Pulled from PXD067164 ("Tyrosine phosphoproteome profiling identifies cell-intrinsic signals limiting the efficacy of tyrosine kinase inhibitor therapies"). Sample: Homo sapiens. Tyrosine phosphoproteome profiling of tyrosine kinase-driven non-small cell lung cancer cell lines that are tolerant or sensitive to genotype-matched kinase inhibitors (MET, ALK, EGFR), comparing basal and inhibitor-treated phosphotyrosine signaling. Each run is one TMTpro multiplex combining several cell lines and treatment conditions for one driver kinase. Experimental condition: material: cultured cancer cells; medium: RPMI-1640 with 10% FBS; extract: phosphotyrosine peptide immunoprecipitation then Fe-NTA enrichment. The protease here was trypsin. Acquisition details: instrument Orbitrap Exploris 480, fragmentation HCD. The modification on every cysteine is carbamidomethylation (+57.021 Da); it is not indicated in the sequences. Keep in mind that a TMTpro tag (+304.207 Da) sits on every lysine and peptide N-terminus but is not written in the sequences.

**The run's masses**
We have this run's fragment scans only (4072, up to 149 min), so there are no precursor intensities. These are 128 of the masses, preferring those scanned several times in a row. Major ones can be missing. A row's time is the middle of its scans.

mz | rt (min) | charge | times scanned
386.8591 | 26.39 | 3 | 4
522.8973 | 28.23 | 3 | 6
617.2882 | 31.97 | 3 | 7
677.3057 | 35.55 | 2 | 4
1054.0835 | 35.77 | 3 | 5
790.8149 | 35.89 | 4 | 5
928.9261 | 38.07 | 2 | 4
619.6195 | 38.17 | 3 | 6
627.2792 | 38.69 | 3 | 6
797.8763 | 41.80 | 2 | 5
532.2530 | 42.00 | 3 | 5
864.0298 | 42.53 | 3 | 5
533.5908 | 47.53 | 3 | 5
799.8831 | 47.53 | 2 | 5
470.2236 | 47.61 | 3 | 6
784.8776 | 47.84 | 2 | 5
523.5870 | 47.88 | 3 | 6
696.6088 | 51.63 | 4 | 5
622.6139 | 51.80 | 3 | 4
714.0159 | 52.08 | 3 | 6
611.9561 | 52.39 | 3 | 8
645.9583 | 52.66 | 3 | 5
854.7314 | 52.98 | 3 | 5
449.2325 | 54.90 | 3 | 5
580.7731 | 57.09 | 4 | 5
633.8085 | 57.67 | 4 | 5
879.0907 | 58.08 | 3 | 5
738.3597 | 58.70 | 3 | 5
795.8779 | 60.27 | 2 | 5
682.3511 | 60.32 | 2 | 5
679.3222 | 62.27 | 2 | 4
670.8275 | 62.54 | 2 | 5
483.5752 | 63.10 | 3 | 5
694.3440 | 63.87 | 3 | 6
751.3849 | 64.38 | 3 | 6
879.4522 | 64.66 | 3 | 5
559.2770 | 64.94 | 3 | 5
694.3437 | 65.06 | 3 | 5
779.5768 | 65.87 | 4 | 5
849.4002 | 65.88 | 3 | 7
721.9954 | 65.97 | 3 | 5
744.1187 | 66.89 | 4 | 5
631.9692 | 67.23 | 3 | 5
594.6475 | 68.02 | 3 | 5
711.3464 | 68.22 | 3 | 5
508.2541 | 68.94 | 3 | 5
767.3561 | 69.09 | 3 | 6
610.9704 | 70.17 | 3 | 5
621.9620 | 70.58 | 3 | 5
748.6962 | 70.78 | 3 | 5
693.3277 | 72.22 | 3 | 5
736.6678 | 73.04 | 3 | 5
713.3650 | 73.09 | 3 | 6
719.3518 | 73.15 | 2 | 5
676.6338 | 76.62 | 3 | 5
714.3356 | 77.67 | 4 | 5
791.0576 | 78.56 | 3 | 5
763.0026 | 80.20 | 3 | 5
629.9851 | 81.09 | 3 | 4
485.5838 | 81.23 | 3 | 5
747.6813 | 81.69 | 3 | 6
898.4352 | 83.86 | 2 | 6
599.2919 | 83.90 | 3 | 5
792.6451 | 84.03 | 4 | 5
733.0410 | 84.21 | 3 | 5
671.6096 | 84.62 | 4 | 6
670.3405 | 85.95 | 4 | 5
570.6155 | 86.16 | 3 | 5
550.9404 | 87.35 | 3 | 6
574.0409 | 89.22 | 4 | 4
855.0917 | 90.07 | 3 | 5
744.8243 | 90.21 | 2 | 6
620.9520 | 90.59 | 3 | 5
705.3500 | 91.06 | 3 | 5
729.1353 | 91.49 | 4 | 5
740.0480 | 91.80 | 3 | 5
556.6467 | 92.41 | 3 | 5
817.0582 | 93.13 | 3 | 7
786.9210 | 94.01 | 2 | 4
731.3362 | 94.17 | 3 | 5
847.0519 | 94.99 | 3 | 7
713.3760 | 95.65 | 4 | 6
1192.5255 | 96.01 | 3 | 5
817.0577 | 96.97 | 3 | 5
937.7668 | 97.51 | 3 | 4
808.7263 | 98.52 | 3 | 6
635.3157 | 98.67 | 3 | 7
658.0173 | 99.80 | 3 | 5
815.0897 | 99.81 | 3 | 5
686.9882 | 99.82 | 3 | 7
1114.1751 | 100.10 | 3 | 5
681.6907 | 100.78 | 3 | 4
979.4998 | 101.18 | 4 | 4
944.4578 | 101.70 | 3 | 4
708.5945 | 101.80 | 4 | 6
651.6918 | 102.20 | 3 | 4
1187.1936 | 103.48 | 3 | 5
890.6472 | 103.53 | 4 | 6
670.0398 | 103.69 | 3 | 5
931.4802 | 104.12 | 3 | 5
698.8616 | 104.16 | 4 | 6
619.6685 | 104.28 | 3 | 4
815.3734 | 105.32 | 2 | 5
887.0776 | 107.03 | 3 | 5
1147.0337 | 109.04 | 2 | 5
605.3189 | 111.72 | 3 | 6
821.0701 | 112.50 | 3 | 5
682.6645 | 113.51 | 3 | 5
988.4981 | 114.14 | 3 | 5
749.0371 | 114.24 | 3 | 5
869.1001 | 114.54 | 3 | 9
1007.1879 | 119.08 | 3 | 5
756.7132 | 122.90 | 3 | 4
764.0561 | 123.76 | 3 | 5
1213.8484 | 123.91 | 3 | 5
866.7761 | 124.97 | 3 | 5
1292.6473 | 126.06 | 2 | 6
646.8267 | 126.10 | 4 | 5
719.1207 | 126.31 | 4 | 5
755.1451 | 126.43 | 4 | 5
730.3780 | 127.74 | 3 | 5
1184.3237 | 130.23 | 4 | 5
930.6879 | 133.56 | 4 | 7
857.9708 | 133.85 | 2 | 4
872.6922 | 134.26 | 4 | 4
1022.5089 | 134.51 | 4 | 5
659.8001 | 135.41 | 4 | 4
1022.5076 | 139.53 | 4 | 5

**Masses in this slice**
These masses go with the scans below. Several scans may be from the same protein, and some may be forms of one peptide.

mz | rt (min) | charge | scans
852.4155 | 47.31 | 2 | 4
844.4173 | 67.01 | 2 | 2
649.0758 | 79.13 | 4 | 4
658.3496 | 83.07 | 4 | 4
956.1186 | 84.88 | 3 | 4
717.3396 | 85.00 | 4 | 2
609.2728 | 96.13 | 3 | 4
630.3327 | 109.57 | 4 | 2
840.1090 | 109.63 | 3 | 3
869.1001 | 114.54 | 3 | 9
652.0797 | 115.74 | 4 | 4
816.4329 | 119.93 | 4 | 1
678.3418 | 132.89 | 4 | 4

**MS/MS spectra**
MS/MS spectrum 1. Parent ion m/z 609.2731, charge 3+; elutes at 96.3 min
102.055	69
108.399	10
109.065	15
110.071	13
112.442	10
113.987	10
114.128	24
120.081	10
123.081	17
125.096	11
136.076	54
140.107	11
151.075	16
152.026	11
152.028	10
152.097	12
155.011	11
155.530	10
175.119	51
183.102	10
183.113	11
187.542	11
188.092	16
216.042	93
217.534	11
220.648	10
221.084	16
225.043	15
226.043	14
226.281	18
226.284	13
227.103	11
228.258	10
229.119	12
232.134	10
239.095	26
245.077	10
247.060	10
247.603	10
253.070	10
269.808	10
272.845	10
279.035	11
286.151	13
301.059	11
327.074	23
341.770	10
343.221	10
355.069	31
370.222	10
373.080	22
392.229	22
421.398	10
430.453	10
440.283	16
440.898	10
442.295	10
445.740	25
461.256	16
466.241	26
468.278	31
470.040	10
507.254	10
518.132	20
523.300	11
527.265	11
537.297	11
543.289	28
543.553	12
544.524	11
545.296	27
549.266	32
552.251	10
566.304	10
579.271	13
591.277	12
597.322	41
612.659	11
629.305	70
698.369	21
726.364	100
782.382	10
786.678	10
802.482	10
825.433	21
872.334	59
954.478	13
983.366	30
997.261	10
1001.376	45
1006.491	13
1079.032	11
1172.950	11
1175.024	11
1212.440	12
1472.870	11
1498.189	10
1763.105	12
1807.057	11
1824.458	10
Putative peptide: YEEVEY(+79.97)YYQR (0.90); else YEEVEYY(+79.97)YQR (0.05)
Explained peaks, assuming the first: 102.055 = immonium E, 136.076 = immonium Y, 175.119 = y1, 216.042 = immonium Y(ph), 286.151 = y2-NH3, 440.283 = a1, 466.241 = y3, 468.278 = b1, 597.322 = b2, 629.305 = y4, 698.369 = a3, 726.364 = b3, 825.433 = b4, 872.334 = y5, 954.478 = b5, 983.366 = y6-H2O, 1001.376 = y6

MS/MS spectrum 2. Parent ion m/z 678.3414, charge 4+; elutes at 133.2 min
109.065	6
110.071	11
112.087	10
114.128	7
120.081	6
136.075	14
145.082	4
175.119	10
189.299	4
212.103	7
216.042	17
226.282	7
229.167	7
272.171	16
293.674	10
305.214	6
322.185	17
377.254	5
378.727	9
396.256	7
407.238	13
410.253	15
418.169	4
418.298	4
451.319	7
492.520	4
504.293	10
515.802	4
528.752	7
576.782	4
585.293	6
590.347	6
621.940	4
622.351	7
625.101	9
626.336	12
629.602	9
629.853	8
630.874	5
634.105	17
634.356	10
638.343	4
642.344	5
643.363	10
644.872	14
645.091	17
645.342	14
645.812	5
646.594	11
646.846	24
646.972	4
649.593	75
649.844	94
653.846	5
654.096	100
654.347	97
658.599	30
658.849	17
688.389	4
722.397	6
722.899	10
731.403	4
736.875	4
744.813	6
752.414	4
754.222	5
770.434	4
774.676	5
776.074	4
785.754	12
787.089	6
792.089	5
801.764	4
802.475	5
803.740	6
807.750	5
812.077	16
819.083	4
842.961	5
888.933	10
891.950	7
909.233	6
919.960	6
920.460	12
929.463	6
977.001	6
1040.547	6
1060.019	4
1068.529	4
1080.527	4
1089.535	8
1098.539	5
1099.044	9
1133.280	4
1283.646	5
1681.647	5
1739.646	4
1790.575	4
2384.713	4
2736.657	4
Putative peptide: LSSARPGGLGSSS(+79.97)LY(+79.97)GLGASRPR (0.55); else LSSARPGGLGS(+79.97)SSLY(+79.97)GLGASRPR (0.25); else LSSARPGGLGSS(+79.97)SLY(+79.97)GLGASRPR (0.20)
Explained peaks, assuming the first: 112.087 = immonium R-NH3, 136.075 = immonium Y, 175.119 = y1, 216.042 = immonium Y(ph), 272.171 = y2, 293.674 = y5^2+, 305.214 = intact tag, 322.185 = y6^2+, 378.727 = y7^2+, 407.238 = y8^2+, 410.253 = b5^2+, 418.298 = b1, 515.802 = b8^2+, 528.752 = y9^2+, 576.782 = y10-NH3^2+, 585.293 = y10^2+, 626.336 = y6-NH3, 643.363 = y6, 653.846 = precursor-H3PO4^4+, 722.397 = b13-H3PO4^2+, 722.899 = b13-H3PO4^2+ iso1, 802.475 = b5-NH3

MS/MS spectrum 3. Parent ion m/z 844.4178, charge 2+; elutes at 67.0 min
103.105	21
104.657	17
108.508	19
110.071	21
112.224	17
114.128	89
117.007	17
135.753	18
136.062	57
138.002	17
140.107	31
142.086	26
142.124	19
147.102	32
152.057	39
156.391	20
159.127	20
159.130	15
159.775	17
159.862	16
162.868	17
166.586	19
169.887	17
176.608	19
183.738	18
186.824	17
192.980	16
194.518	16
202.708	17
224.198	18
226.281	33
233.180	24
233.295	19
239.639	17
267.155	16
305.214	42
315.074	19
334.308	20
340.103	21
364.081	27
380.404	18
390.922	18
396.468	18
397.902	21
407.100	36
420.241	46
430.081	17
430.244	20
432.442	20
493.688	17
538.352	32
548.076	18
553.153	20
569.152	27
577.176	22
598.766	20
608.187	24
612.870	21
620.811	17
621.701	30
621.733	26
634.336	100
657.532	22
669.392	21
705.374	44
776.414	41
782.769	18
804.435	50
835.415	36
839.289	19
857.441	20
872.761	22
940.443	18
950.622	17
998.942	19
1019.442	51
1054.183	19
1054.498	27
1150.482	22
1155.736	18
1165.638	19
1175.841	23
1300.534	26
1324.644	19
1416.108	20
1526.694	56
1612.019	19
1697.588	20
Putative peptide: DVDAAY(+79.97)MSK (0.99)
Explained peaks: 305.214 = intact tag, 420.241 = b1, 538.352 = y2, 634.336 = b3, 669.392 = y3, 705.374 = b4, 776.414 = b5, 835.415 = precursor-H2O^2+, 1019.442 = b6, 1054.498 = y6, 1150.482 = b7

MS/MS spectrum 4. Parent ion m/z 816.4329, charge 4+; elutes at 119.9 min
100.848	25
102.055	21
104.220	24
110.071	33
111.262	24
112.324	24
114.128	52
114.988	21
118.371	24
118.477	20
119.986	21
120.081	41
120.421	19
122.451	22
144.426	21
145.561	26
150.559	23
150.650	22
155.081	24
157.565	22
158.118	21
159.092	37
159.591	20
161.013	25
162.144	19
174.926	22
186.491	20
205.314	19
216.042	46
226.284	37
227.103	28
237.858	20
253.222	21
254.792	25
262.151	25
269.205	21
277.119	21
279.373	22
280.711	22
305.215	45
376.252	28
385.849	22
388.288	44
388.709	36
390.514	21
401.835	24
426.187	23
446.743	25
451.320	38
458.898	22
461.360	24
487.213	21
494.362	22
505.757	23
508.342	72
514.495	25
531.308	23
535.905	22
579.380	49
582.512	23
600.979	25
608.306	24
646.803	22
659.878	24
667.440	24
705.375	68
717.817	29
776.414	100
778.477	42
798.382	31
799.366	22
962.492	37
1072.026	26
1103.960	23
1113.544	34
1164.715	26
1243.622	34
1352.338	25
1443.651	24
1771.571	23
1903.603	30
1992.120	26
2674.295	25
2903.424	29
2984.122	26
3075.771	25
Putative peptide: AEAEAWY(+79.97)QTKFETLQAQAGK (0.85)
Explained peaks: 102.055 = immonium E, 120.081 = immonium F, 159.092 = immonium W, 216.042 = immonium Y(ph), 305.215 = intact tag, 376.252 = b1, 451.320 = y1, 508.342 = y2, 579.380 = y3, 705.375 = b4, 776.414 = b5, 778.477 = y5, 962.492 = b6, 1072.026 = b12^2+, 1113.544 = b13-H2O^2+

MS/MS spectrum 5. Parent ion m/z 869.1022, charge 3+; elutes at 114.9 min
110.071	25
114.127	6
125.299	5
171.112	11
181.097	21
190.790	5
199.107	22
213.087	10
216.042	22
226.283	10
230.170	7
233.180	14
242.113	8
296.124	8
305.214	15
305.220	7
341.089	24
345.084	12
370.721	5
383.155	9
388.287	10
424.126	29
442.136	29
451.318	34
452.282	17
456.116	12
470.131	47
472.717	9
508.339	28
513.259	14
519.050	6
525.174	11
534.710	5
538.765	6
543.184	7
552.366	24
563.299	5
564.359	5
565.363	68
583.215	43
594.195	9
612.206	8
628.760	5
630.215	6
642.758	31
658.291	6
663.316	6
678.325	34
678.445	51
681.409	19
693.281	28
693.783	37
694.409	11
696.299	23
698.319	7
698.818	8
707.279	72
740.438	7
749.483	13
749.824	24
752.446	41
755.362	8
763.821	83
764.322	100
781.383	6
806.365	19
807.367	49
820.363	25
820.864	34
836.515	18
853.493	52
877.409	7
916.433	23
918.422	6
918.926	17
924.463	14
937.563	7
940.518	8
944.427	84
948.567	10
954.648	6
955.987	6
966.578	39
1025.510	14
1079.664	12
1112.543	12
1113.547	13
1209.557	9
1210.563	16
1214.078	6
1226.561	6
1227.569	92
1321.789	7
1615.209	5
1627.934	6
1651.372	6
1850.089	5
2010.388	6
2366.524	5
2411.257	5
Putative peptide: EEDEHPY(+79.97)ELLLTAETK (0.99)
Explained peaks: 110.071 = immonium H, 216.042 = immonium Y(ph), 305.214 = intact tag, 451.318 = y1, 470.131 = internal-PY(+79.97)E, 472.717 = b5^2+, 552.366 = y2, 563.299 = b2, 583.215 = internal-PY(+79.97)EL, 642.758 = b7^2+, 678.325 = b3, 681.409 = y3, 696.299 = internal-PY(+79.97)ELL, 707.279 = b8^2+, 752.446 = y4, 763.821 = b9^2+, 764.322 = b9^2+ iso1, 807.367 = b4, 820.363 = b10^2+, 820.864 = b10^2+ iso1, 853.493 = y5, 916.433 = a5, 918.422 = b12-H2O^2+, 944.427 = b5, 948.567 = y6-H2O, 966.578 = y6, 1079.664 = y7, 1321.789 = y9

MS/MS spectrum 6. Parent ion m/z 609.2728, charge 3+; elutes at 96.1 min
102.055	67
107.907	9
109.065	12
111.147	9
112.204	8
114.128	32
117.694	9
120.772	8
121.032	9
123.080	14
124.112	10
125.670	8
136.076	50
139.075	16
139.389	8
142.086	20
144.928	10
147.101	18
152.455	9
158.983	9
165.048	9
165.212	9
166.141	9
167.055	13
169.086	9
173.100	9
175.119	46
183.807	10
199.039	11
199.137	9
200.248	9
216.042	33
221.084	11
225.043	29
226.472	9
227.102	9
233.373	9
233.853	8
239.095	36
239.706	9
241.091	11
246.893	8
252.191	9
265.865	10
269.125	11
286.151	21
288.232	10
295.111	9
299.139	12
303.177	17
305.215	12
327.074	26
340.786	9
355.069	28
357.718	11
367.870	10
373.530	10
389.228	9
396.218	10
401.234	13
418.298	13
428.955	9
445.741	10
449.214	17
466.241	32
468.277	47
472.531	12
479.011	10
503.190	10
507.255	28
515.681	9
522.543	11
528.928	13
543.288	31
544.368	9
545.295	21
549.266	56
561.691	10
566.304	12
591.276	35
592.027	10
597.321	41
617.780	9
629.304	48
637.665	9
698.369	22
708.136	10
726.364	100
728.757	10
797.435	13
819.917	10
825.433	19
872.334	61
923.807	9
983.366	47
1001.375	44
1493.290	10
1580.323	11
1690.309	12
Same precursor as scan 1 and at about the same time. Shared peaks include that scan's b2, b3, b4, y1, y3, y4, y5 and y6.
Putative peptide: YEEVEY(+79.97)YYQR (0.98)
Explained peaks: 102.055 = immonium E, 136.076 = immonium Y, 175.119 = y1, 216.042 = immonium Y(ph), 286.151 = y2-NH3, 303.177 = y2, 305.215 = intact tag, 449.214 = y3-NH3, 466.241 = y3, 468.277 = b1, 597.321 = b2, 629.304 = y4, 698.369 = a3, 726.364 = b3, 797.435 = a4, 825.433 = b4, 872.334 = y5, 983.366 = y6-H2O, 1001.375 = y6

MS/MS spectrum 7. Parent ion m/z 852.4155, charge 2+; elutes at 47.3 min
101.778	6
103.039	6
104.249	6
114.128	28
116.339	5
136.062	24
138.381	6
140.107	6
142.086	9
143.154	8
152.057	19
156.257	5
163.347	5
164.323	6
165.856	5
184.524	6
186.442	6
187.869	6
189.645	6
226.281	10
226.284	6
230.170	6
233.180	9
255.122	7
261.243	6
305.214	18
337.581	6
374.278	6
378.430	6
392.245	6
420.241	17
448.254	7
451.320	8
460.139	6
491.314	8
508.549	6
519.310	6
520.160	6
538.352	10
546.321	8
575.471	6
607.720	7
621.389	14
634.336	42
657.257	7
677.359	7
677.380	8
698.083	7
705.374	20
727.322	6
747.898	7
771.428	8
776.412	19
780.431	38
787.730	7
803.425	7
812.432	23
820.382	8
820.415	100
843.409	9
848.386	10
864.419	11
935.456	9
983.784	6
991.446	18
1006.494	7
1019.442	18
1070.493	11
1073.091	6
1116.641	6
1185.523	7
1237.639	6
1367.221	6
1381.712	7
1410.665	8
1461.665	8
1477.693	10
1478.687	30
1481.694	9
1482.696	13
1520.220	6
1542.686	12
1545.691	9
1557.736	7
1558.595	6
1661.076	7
Against scan 3, this peptide measures about 16.00 Da heavier. The peaks in common include scan 3's b1, b3, b4, b5, b6 and y2. Moved by the same mass: scan 3's y6 to 1070.493.
Putative peptide: DVDAAY(+79.97)M(+15.99)SK (0.99)
Explained peaks: 305.214 = intact tag, 392.245 = a1, 420.241 = b1, 451.320 = y1, 491.314 = a2, 519.310 = b2, 538.352 = y2, 621.389 = y3-CH4SO, 634.336 = b3, 677.380 = a4, 705.374 = b4, 776.412 = b5, 803.425 = precursor-H3PO4^2+, 820.415 = precursor-CH4SO^2+, 843.409 = precursor-H2O^2+, 864.419 = y4-CH4SO, 935.456 = y5-CH4SO, 991.446 = a6, 1006.494 = y6-CH4SO, 1019.442 = b6, 1070.493 = y6, 1185.523 = y7

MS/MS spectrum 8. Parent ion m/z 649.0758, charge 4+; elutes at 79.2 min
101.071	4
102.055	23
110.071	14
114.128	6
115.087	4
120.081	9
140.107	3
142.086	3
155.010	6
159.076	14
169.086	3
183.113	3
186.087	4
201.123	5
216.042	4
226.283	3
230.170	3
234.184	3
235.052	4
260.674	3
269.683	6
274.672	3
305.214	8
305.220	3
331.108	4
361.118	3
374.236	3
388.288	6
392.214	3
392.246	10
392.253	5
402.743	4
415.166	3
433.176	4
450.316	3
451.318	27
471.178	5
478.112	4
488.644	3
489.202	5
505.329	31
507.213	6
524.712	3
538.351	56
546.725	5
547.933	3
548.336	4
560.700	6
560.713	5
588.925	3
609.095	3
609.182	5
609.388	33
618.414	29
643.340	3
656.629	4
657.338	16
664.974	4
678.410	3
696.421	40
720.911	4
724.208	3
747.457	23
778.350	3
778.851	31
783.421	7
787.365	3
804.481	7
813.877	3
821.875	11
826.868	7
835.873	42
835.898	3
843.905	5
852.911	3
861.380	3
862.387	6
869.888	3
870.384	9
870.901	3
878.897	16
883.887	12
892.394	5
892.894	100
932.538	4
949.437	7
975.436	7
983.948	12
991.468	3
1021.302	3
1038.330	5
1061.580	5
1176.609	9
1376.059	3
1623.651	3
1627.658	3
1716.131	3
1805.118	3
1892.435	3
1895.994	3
Putative peptide: SLLEGQEDHY(+79.97)NNLSASK (0.99)
Explained peaks: 101.071 = immonium Q, 102.055 = immonium E, 110.071 = immonium H, 159.076 = internal-SA, 183.113 = internal-LS-H2O, 186.087 = internal-GQ, 201.123 = internal-LS, 216.042 = immonium Y(ph), 260.674 = y2-H2O^2+, 269.683 = y2^2+, 305.214 = intact tag, 392.246 = b1, 451.318 = y1, 505.329 = b2, 538.351 = y2, 609.182 = internal-HY(+79.97)NN, 609.388 = y3, 618.414 = b3, 657.338 = b9^2+, 678.410 = y4-H2O, 696.421 = y4, 747.457 = b4, 778.851 = b10^2+, 804.481 = b5, 826.868 = b11-H2O^2+, 835.873 = b11^2+, 883.887 = b12-H2O^2+, 892.894 = b12^2+, 932.538 = b6, 949.437 = b13^2+, 983.948 = b14-H2O^2+, 1061.580 = b7, 1176.609 = b8

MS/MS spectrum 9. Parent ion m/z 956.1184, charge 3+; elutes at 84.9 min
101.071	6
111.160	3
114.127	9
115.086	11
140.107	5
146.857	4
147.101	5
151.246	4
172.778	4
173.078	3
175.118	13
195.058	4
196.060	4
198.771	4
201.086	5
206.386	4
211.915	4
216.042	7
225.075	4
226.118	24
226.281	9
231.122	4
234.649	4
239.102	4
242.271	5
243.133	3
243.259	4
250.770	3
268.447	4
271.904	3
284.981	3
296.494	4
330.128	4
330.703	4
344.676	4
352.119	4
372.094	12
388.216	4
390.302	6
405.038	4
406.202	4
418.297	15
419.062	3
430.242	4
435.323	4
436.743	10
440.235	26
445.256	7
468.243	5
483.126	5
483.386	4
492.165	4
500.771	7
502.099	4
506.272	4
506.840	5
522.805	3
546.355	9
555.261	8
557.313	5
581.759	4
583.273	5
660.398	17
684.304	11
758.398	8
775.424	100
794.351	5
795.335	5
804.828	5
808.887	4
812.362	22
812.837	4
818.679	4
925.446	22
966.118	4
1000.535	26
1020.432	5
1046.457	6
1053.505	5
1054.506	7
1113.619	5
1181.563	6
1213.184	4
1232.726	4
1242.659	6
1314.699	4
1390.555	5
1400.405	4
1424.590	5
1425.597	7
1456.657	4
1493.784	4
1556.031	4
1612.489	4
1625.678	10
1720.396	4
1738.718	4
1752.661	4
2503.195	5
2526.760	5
Putative peptide: LQNDPQLEAEY(+79.97)QQLQEDHQR (0.99)
Explained peaks: 101.071 = immonium Q, 175.118 = y1, 201.086 = internal-EA, 216.042 = immonium Y(ph), 226.118 = internal-PQ, 243.133 = internal-LE, 330.128 = internal-EAE, 372.094 = internal-Y(+79.97)Q, 390.302 = a1, 418.297 = b1, 440.235 = y3, 468.243 = internal-PQLE, 546.355 = b2, 555.261 = y4, 660.398 = b3, 684.304 = y5, 758.398 = b4-NH3, 775.424 = b4, 794.351 = y6-H2O, 795.335 = y6-NH3, 812.362 = y6, 812.837 = y12^2+, 925.446 = y7, 1000.535 = b6, 1046.457 = y16^2+, 1053.505 = y8, 1113.619 = b7, 1181.563 = y9, 1242.659 = b8, 1424.590 = y10, 1425.597 = y10 iso1

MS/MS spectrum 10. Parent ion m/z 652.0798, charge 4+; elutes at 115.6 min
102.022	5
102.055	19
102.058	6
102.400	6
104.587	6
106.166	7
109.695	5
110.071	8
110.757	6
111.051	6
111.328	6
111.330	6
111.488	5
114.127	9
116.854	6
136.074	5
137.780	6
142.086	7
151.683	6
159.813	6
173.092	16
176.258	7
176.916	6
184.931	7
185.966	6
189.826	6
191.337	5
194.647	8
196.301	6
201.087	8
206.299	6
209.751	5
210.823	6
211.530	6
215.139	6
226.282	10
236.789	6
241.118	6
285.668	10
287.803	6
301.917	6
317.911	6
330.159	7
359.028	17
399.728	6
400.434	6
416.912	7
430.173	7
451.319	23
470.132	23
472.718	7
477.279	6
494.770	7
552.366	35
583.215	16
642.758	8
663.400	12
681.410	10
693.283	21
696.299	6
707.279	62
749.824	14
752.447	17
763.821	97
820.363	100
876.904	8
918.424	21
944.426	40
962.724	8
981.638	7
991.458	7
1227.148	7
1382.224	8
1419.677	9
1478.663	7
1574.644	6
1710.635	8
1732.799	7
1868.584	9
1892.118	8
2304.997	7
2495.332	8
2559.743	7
Same neutral mass as scan 5, in a different charge state. Recurring here: that scan's b7^2+, b8^2+, b9^2+, b10^2+, y1, y2, y3 and y4.
Putative peptide: EEDEHPY(+79.97)ELLLTAETK (0.99)
Explained peaks: 102.055 = immonium E, 110.071 = immonium H, 136.074 = immonium Y, 173.092 = internal-TA, 201.087 = internal-AE, 215.139 = internal-LT, 451.319 = y1, 470.132 = internal-PY(+79.97)E, 472.718 = b5^2+, 552.366 = y2, 583.215 = internal-PY(+79.97)EL, 642.758 = b7^2+, 663.400 = y3-H2O, 681.410 = y3, 696.299 = internal-PY(+79.97)ELL, 707.279 = b8^2+, 752.447 = y4, 763.821 = b9^2+, 820.363 = b10^2+, 876.904 = b11^2+, 918.424 = b12-H2O^2+, 944.426 = b5

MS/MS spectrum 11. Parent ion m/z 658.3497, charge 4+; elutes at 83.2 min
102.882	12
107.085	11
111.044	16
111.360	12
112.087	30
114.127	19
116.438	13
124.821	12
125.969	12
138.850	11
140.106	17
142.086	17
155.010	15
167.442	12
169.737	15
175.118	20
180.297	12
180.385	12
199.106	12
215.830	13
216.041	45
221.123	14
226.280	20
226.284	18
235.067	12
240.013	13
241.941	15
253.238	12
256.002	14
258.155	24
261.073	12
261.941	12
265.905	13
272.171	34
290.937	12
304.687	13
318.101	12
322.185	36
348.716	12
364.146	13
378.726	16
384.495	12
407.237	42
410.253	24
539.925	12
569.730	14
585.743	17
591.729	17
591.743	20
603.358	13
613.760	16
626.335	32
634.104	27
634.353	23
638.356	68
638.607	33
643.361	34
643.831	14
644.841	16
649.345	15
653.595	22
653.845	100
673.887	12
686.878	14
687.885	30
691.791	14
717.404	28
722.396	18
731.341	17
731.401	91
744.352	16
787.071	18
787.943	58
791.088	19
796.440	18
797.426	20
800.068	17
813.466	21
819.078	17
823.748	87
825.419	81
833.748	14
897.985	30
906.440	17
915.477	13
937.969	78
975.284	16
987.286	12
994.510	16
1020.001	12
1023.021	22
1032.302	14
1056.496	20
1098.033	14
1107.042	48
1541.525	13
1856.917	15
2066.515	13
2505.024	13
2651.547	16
Putative peptide: LSSARPGGLGSSSLY(+79.97)GLGASRPR (0.99)
Explained peaks: 112.087 = immonium R-NH3, 175.118 = y1, 216.041 = immonium Y(ph), 258.155 = y4^2+, 272.171 = y2, 322.185 = y6^2+, 378.726 = y7^2+, 407.237 = y8^2+, 410.253 = b5^2+, 626.335 = y6-NH3, 643.361 = y6, 653.845 = precursor-H2O^4+, 687.885 = b12^2+, 722.396 = b13-H2O^2+, 731.401 = b13^2+, 744.352 = y14^2+, 787.071 = b21^3+, 787.943 = b14^2+, 796.440 = y8-NH3, 813.466 = y8, 906.440 = y18^2+, 937.969 = b16^2+, 994.510 = b17^2+, 1020.001 = y20^2+, 1023.021 = b18^2+, 1056.496 = y9, 1098.033 = y22-H2O^2+, 1107.042 = y22^2+, 1856.917 = b16-H2O

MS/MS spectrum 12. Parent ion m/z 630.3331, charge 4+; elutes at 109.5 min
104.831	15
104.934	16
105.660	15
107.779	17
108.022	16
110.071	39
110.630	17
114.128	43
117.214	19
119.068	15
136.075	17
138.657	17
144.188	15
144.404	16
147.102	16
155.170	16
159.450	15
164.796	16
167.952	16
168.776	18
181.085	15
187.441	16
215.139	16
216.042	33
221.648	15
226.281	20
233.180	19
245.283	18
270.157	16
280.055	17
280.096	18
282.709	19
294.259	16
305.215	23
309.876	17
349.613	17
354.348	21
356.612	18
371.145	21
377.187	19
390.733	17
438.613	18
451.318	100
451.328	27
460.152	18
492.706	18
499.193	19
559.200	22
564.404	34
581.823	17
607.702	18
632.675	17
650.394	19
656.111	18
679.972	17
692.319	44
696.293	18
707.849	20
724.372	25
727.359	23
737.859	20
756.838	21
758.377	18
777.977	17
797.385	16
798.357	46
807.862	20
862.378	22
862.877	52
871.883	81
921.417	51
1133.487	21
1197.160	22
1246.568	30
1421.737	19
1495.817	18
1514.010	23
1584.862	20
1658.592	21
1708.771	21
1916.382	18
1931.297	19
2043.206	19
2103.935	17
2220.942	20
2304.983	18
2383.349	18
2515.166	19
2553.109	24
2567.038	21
Putative peptide: EVGDY(+79.97)GQLHETEVLLK (0.99)
Explained peaks: 110.071 = immonium H, 136.075 = immonium Y, 216.042 = immonium Y(ph), 282.709 = y2^2+, 305.215 = intact tag, 451.318 = y1, 564.404 = y2, 692.319 = b9^2+, 756.838 = b10^2+, 798.357 = b11-H2O^2+, 862.877 = b12-H2O^2+, 871.883 = b12^2+, 921.417 = b13^2+, 1133.487 = b7, 1246.568 = b8

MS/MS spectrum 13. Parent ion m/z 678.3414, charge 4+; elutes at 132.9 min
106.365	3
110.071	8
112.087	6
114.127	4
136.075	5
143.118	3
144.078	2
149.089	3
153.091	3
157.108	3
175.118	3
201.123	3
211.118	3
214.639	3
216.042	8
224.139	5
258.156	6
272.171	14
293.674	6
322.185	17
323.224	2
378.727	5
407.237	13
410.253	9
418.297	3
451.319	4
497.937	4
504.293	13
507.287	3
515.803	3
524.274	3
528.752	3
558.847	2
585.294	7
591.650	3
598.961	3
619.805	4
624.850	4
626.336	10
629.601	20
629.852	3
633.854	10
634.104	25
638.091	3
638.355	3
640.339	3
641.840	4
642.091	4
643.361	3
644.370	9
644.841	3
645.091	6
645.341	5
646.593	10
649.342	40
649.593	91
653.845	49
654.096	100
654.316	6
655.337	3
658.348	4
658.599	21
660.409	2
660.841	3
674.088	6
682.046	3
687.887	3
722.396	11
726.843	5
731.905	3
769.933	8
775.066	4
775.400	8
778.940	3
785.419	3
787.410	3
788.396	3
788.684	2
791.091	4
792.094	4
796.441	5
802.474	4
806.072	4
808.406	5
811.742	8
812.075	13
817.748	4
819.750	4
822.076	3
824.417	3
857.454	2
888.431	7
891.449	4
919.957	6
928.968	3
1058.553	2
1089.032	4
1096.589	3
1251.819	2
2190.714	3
Compared with scan 11, the neutral mass is about 79.97 Da heavier. Recurring here: scan 11's b12^2+, y1, y2, y4^2+, y6, y6^2+, y7^2+ and y8^2+.
Putative peptide: LSSARPGGLGSSS(+79.97)LY(+79.97)GLGASRPR (0.98)
Explained peaks: 112.087 = immonium R-NH3, 136.075 = immonium Y, 157.108 = y1-H2O, 175.118 = y1, 214.639 = y3^2+, 216.042 = immonium Y(ph), 258.156 = y4^2+, 272.171 = y2, 293.674 = y5^2+, 322.185 = y6^2+, 378.727 = y7^2+, 407.237 = y8^2+, 410.253 = b5^2+, 418.297 = b1, 507.287 = b8-NH3^2+, 515.803 = b8^2+, 528.752 = y9^2+, 585.294 = y10^2+, 619.805 = y11-H3PO4^2+, 626.336 = y6-NH3, 643.361 = y6, 644.370 = b11^2+, 653.845 = precursor-H3PO4^4+, 654.096 = precursor-H3PO4^4+ iso1, 674.088 = precursor-NH3^4+, 687.887 = b12^2+, 722.396 = b13-H3PO4^2+, 778.940 = b14-H3PO4^2+, 796.441 = y8-NH3, 802.474 = b5-NH3, 928.968 = b16-H3PO4^2+

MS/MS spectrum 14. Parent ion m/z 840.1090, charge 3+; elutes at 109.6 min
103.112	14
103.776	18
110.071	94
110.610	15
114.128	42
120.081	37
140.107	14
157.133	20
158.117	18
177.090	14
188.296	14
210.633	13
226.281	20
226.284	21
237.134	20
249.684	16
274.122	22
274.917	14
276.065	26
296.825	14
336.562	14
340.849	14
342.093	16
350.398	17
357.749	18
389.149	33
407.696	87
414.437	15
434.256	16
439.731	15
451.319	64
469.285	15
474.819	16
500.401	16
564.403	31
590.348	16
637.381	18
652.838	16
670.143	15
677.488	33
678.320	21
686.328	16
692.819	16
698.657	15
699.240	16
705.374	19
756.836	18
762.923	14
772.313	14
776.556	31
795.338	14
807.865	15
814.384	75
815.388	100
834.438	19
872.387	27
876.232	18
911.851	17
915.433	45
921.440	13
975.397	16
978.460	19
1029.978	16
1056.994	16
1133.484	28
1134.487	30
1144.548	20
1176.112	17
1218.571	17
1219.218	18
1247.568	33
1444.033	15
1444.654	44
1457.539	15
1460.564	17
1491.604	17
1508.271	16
Same neutral mass as scan 12, at another charge and at about the same time. Recurring here: scan 12's b7, b10^2+, y1 and y2.
Putative peptide: EVGDY(+79.97)GQLHETEVLLK (0.99)
Explained peaks: 110.071 = immonium H, 434.256 = b1, 451.319 = y1, 564.403 = y2, 590.348 = b3, 677.488 = y3, 705.374 = b4, 756.836 = b10^2+, 776.556 = y4, 834.438 = precursor-NH3^3+, 1133.484 = b7, 1134.487 = b7 iso1

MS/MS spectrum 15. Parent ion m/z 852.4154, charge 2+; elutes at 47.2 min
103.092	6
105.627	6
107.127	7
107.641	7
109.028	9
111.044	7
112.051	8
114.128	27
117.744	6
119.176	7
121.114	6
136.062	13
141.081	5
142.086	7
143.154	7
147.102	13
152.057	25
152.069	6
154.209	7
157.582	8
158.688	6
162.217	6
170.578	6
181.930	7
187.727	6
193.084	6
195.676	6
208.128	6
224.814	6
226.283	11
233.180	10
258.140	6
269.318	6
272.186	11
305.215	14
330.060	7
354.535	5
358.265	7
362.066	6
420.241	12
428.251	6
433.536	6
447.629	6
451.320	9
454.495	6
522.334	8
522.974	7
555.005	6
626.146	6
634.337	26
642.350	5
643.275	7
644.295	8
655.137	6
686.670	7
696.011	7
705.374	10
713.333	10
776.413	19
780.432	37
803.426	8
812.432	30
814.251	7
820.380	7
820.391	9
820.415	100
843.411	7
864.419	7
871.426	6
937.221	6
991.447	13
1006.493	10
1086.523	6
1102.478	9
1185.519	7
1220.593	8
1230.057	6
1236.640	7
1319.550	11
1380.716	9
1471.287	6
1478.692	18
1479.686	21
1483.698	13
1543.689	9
Same precursor as scan 7 and at about the same time. Shared peaks include scan 7's b1, b3, b4, b5, y1 and y7.
Putative peptide: DVDAAY(+79.97)M(+15.99)SK (0.85)
Explained peaks: 305.215 = intact tag, 420.241 = b1, 451.320 = y1, 634.337 = b3, 705.374 = b4, 776.413 = b5, 803.426 = precursor-H3PO4^2+, 820.415 = precursor-CH4SO^2+, 843.411 = precursor-H2O^2+, 864.419 = y4-CH4SO, 1006.493 = y6-CH4SO, 1102.478 = b7-CH4SO, 1185.519 = y7, 1220.593 = y8-CH4SO

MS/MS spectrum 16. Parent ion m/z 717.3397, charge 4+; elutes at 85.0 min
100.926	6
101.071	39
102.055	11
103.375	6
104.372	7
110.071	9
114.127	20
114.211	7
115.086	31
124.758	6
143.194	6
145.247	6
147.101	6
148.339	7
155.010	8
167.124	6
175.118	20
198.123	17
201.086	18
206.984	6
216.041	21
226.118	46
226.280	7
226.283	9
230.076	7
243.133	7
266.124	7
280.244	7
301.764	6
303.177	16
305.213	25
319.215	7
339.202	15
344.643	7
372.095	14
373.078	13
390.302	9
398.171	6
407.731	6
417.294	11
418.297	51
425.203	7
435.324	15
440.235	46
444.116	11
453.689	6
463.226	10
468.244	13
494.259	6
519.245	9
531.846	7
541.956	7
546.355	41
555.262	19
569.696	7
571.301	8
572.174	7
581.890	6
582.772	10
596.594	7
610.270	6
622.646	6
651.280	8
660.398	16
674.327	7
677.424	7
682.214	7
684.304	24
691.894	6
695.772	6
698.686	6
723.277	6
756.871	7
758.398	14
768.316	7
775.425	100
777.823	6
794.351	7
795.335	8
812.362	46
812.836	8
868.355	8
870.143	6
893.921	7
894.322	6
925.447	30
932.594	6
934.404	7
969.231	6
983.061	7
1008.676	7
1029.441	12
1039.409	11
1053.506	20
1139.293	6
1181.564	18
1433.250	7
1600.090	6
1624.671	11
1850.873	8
Same neutral mass as scan 9, at another charge and at about the same time. Recurring here: that scan's y3, y4, y5, y6, y7, y8, y9 and y12^2+.
Putative peptide: LQNDPQLEAEY(+79.97)QQLQEDHQR (0.99)
Explained peaks: 101.071 = immonium Q, 102.055 = immonium E, 110.071 = immonium H, 175.118 = y1, 198.123 = internal-PQ-CO, 201.086 = internal-EA, 216.041 = immonium Y(ph), 226.118 = internal-PQ, 230.076 = internal-ND, 243.133 = internal-LE, 266.124 = internal-HQ, 303.177 = y2, 305.213 = intact tag, 339.202 = internal-PQL, 372.095 = internal-Y(+79.97)Q, 373.078 = internal-EY(+79.97), 390.302 = a1, 398.171 = y6-NH3^2+, 418.297 = b1, 440.235 = y3, 444.116 = internal-AEY(+79.97), 463.226 = y7^2+, 468.244 = internal-PQLE, 546.355 = b2, 555.262 = y4, 572.174 = internal-AEY(+79.97)Q, 582.772 = y9-NH3^2+, 660.398 = b3, 684.304 = y5, 758.398 = b4-NH3, 768.316 = y11-H2O^2+, 775.425 = b4, 794.351 = y6-H2O, 795.335 = y6-NH3, 812.362 = y6, 812.836 = y12^2+, 868.355 = y13-H2O^2+, 925.447 = y7, 1053.506 = y8, 1181.564 = y9, 1624.671 = y12

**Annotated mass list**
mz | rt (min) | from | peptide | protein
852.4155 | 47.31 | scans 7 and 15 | DVDAAY(+79.97)M(+15.99)SK | KRT7 (or a close relative)
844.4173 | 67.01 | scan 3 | DVDAAY(+79.97)MSK | KRT7 (or a close relative)
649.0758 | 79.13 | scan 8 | SLLEGQEDHY(+79.97)NNLSASK | KRT19 (or a close relative)
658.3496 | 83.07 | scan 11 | LSSARPGGLGSSSLY(+79.97)GLGASRPR | KRT7 (or a close relative)
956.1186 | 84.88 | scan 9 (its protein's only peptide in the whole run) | LQNDPQLEAEY(+79.97)QQLQEDHQR | PPL (rests on one peptide)
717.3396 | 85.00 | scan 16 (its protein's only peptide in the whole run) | LQNDPQLEAEY(+79.97)QQLQEDHQR | PPL (rests on one peptide)
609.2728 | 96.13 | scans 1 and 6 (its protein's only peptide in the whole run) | YEEVEY(+79.97)YYQR | KLC1 (rests on one peptide)
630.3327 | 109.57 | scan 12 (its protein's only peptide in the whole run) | EVGDY(+79.97)GQLHETEVLLK | JAK2 (rests on one peptide)
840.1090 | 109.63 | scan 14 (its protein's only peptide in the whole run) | EVGDY(+79.97)GQLHETEVLLK | JAK2 (rests on one peptide)
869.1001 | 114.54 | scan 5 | EEDEHPY(+79.97)ELLLTAETK | ANKS1A
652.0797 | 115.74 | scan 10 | EEDEHPY(+79.97)ELLLTAETK | ANKS1A
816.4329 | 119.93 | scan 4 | AEAEAWY(+79.97)QTKFETLQAQAGK | KRT7 (or a close relative)
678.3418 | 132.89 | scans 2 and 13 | LSSARPGGLGSSS(+79.97)LY(+79.97)GLGASRPR | KRT7 (or a close relative)

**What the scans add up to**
- Scans 2, 3, 4, 7, 11, 13 and 15: 3 peptides of Keratin, type II cytoskeletal 7 (KRT7, P08729). These scans cover residues 26-48, 200-208 and 277-296 of its 469 residues.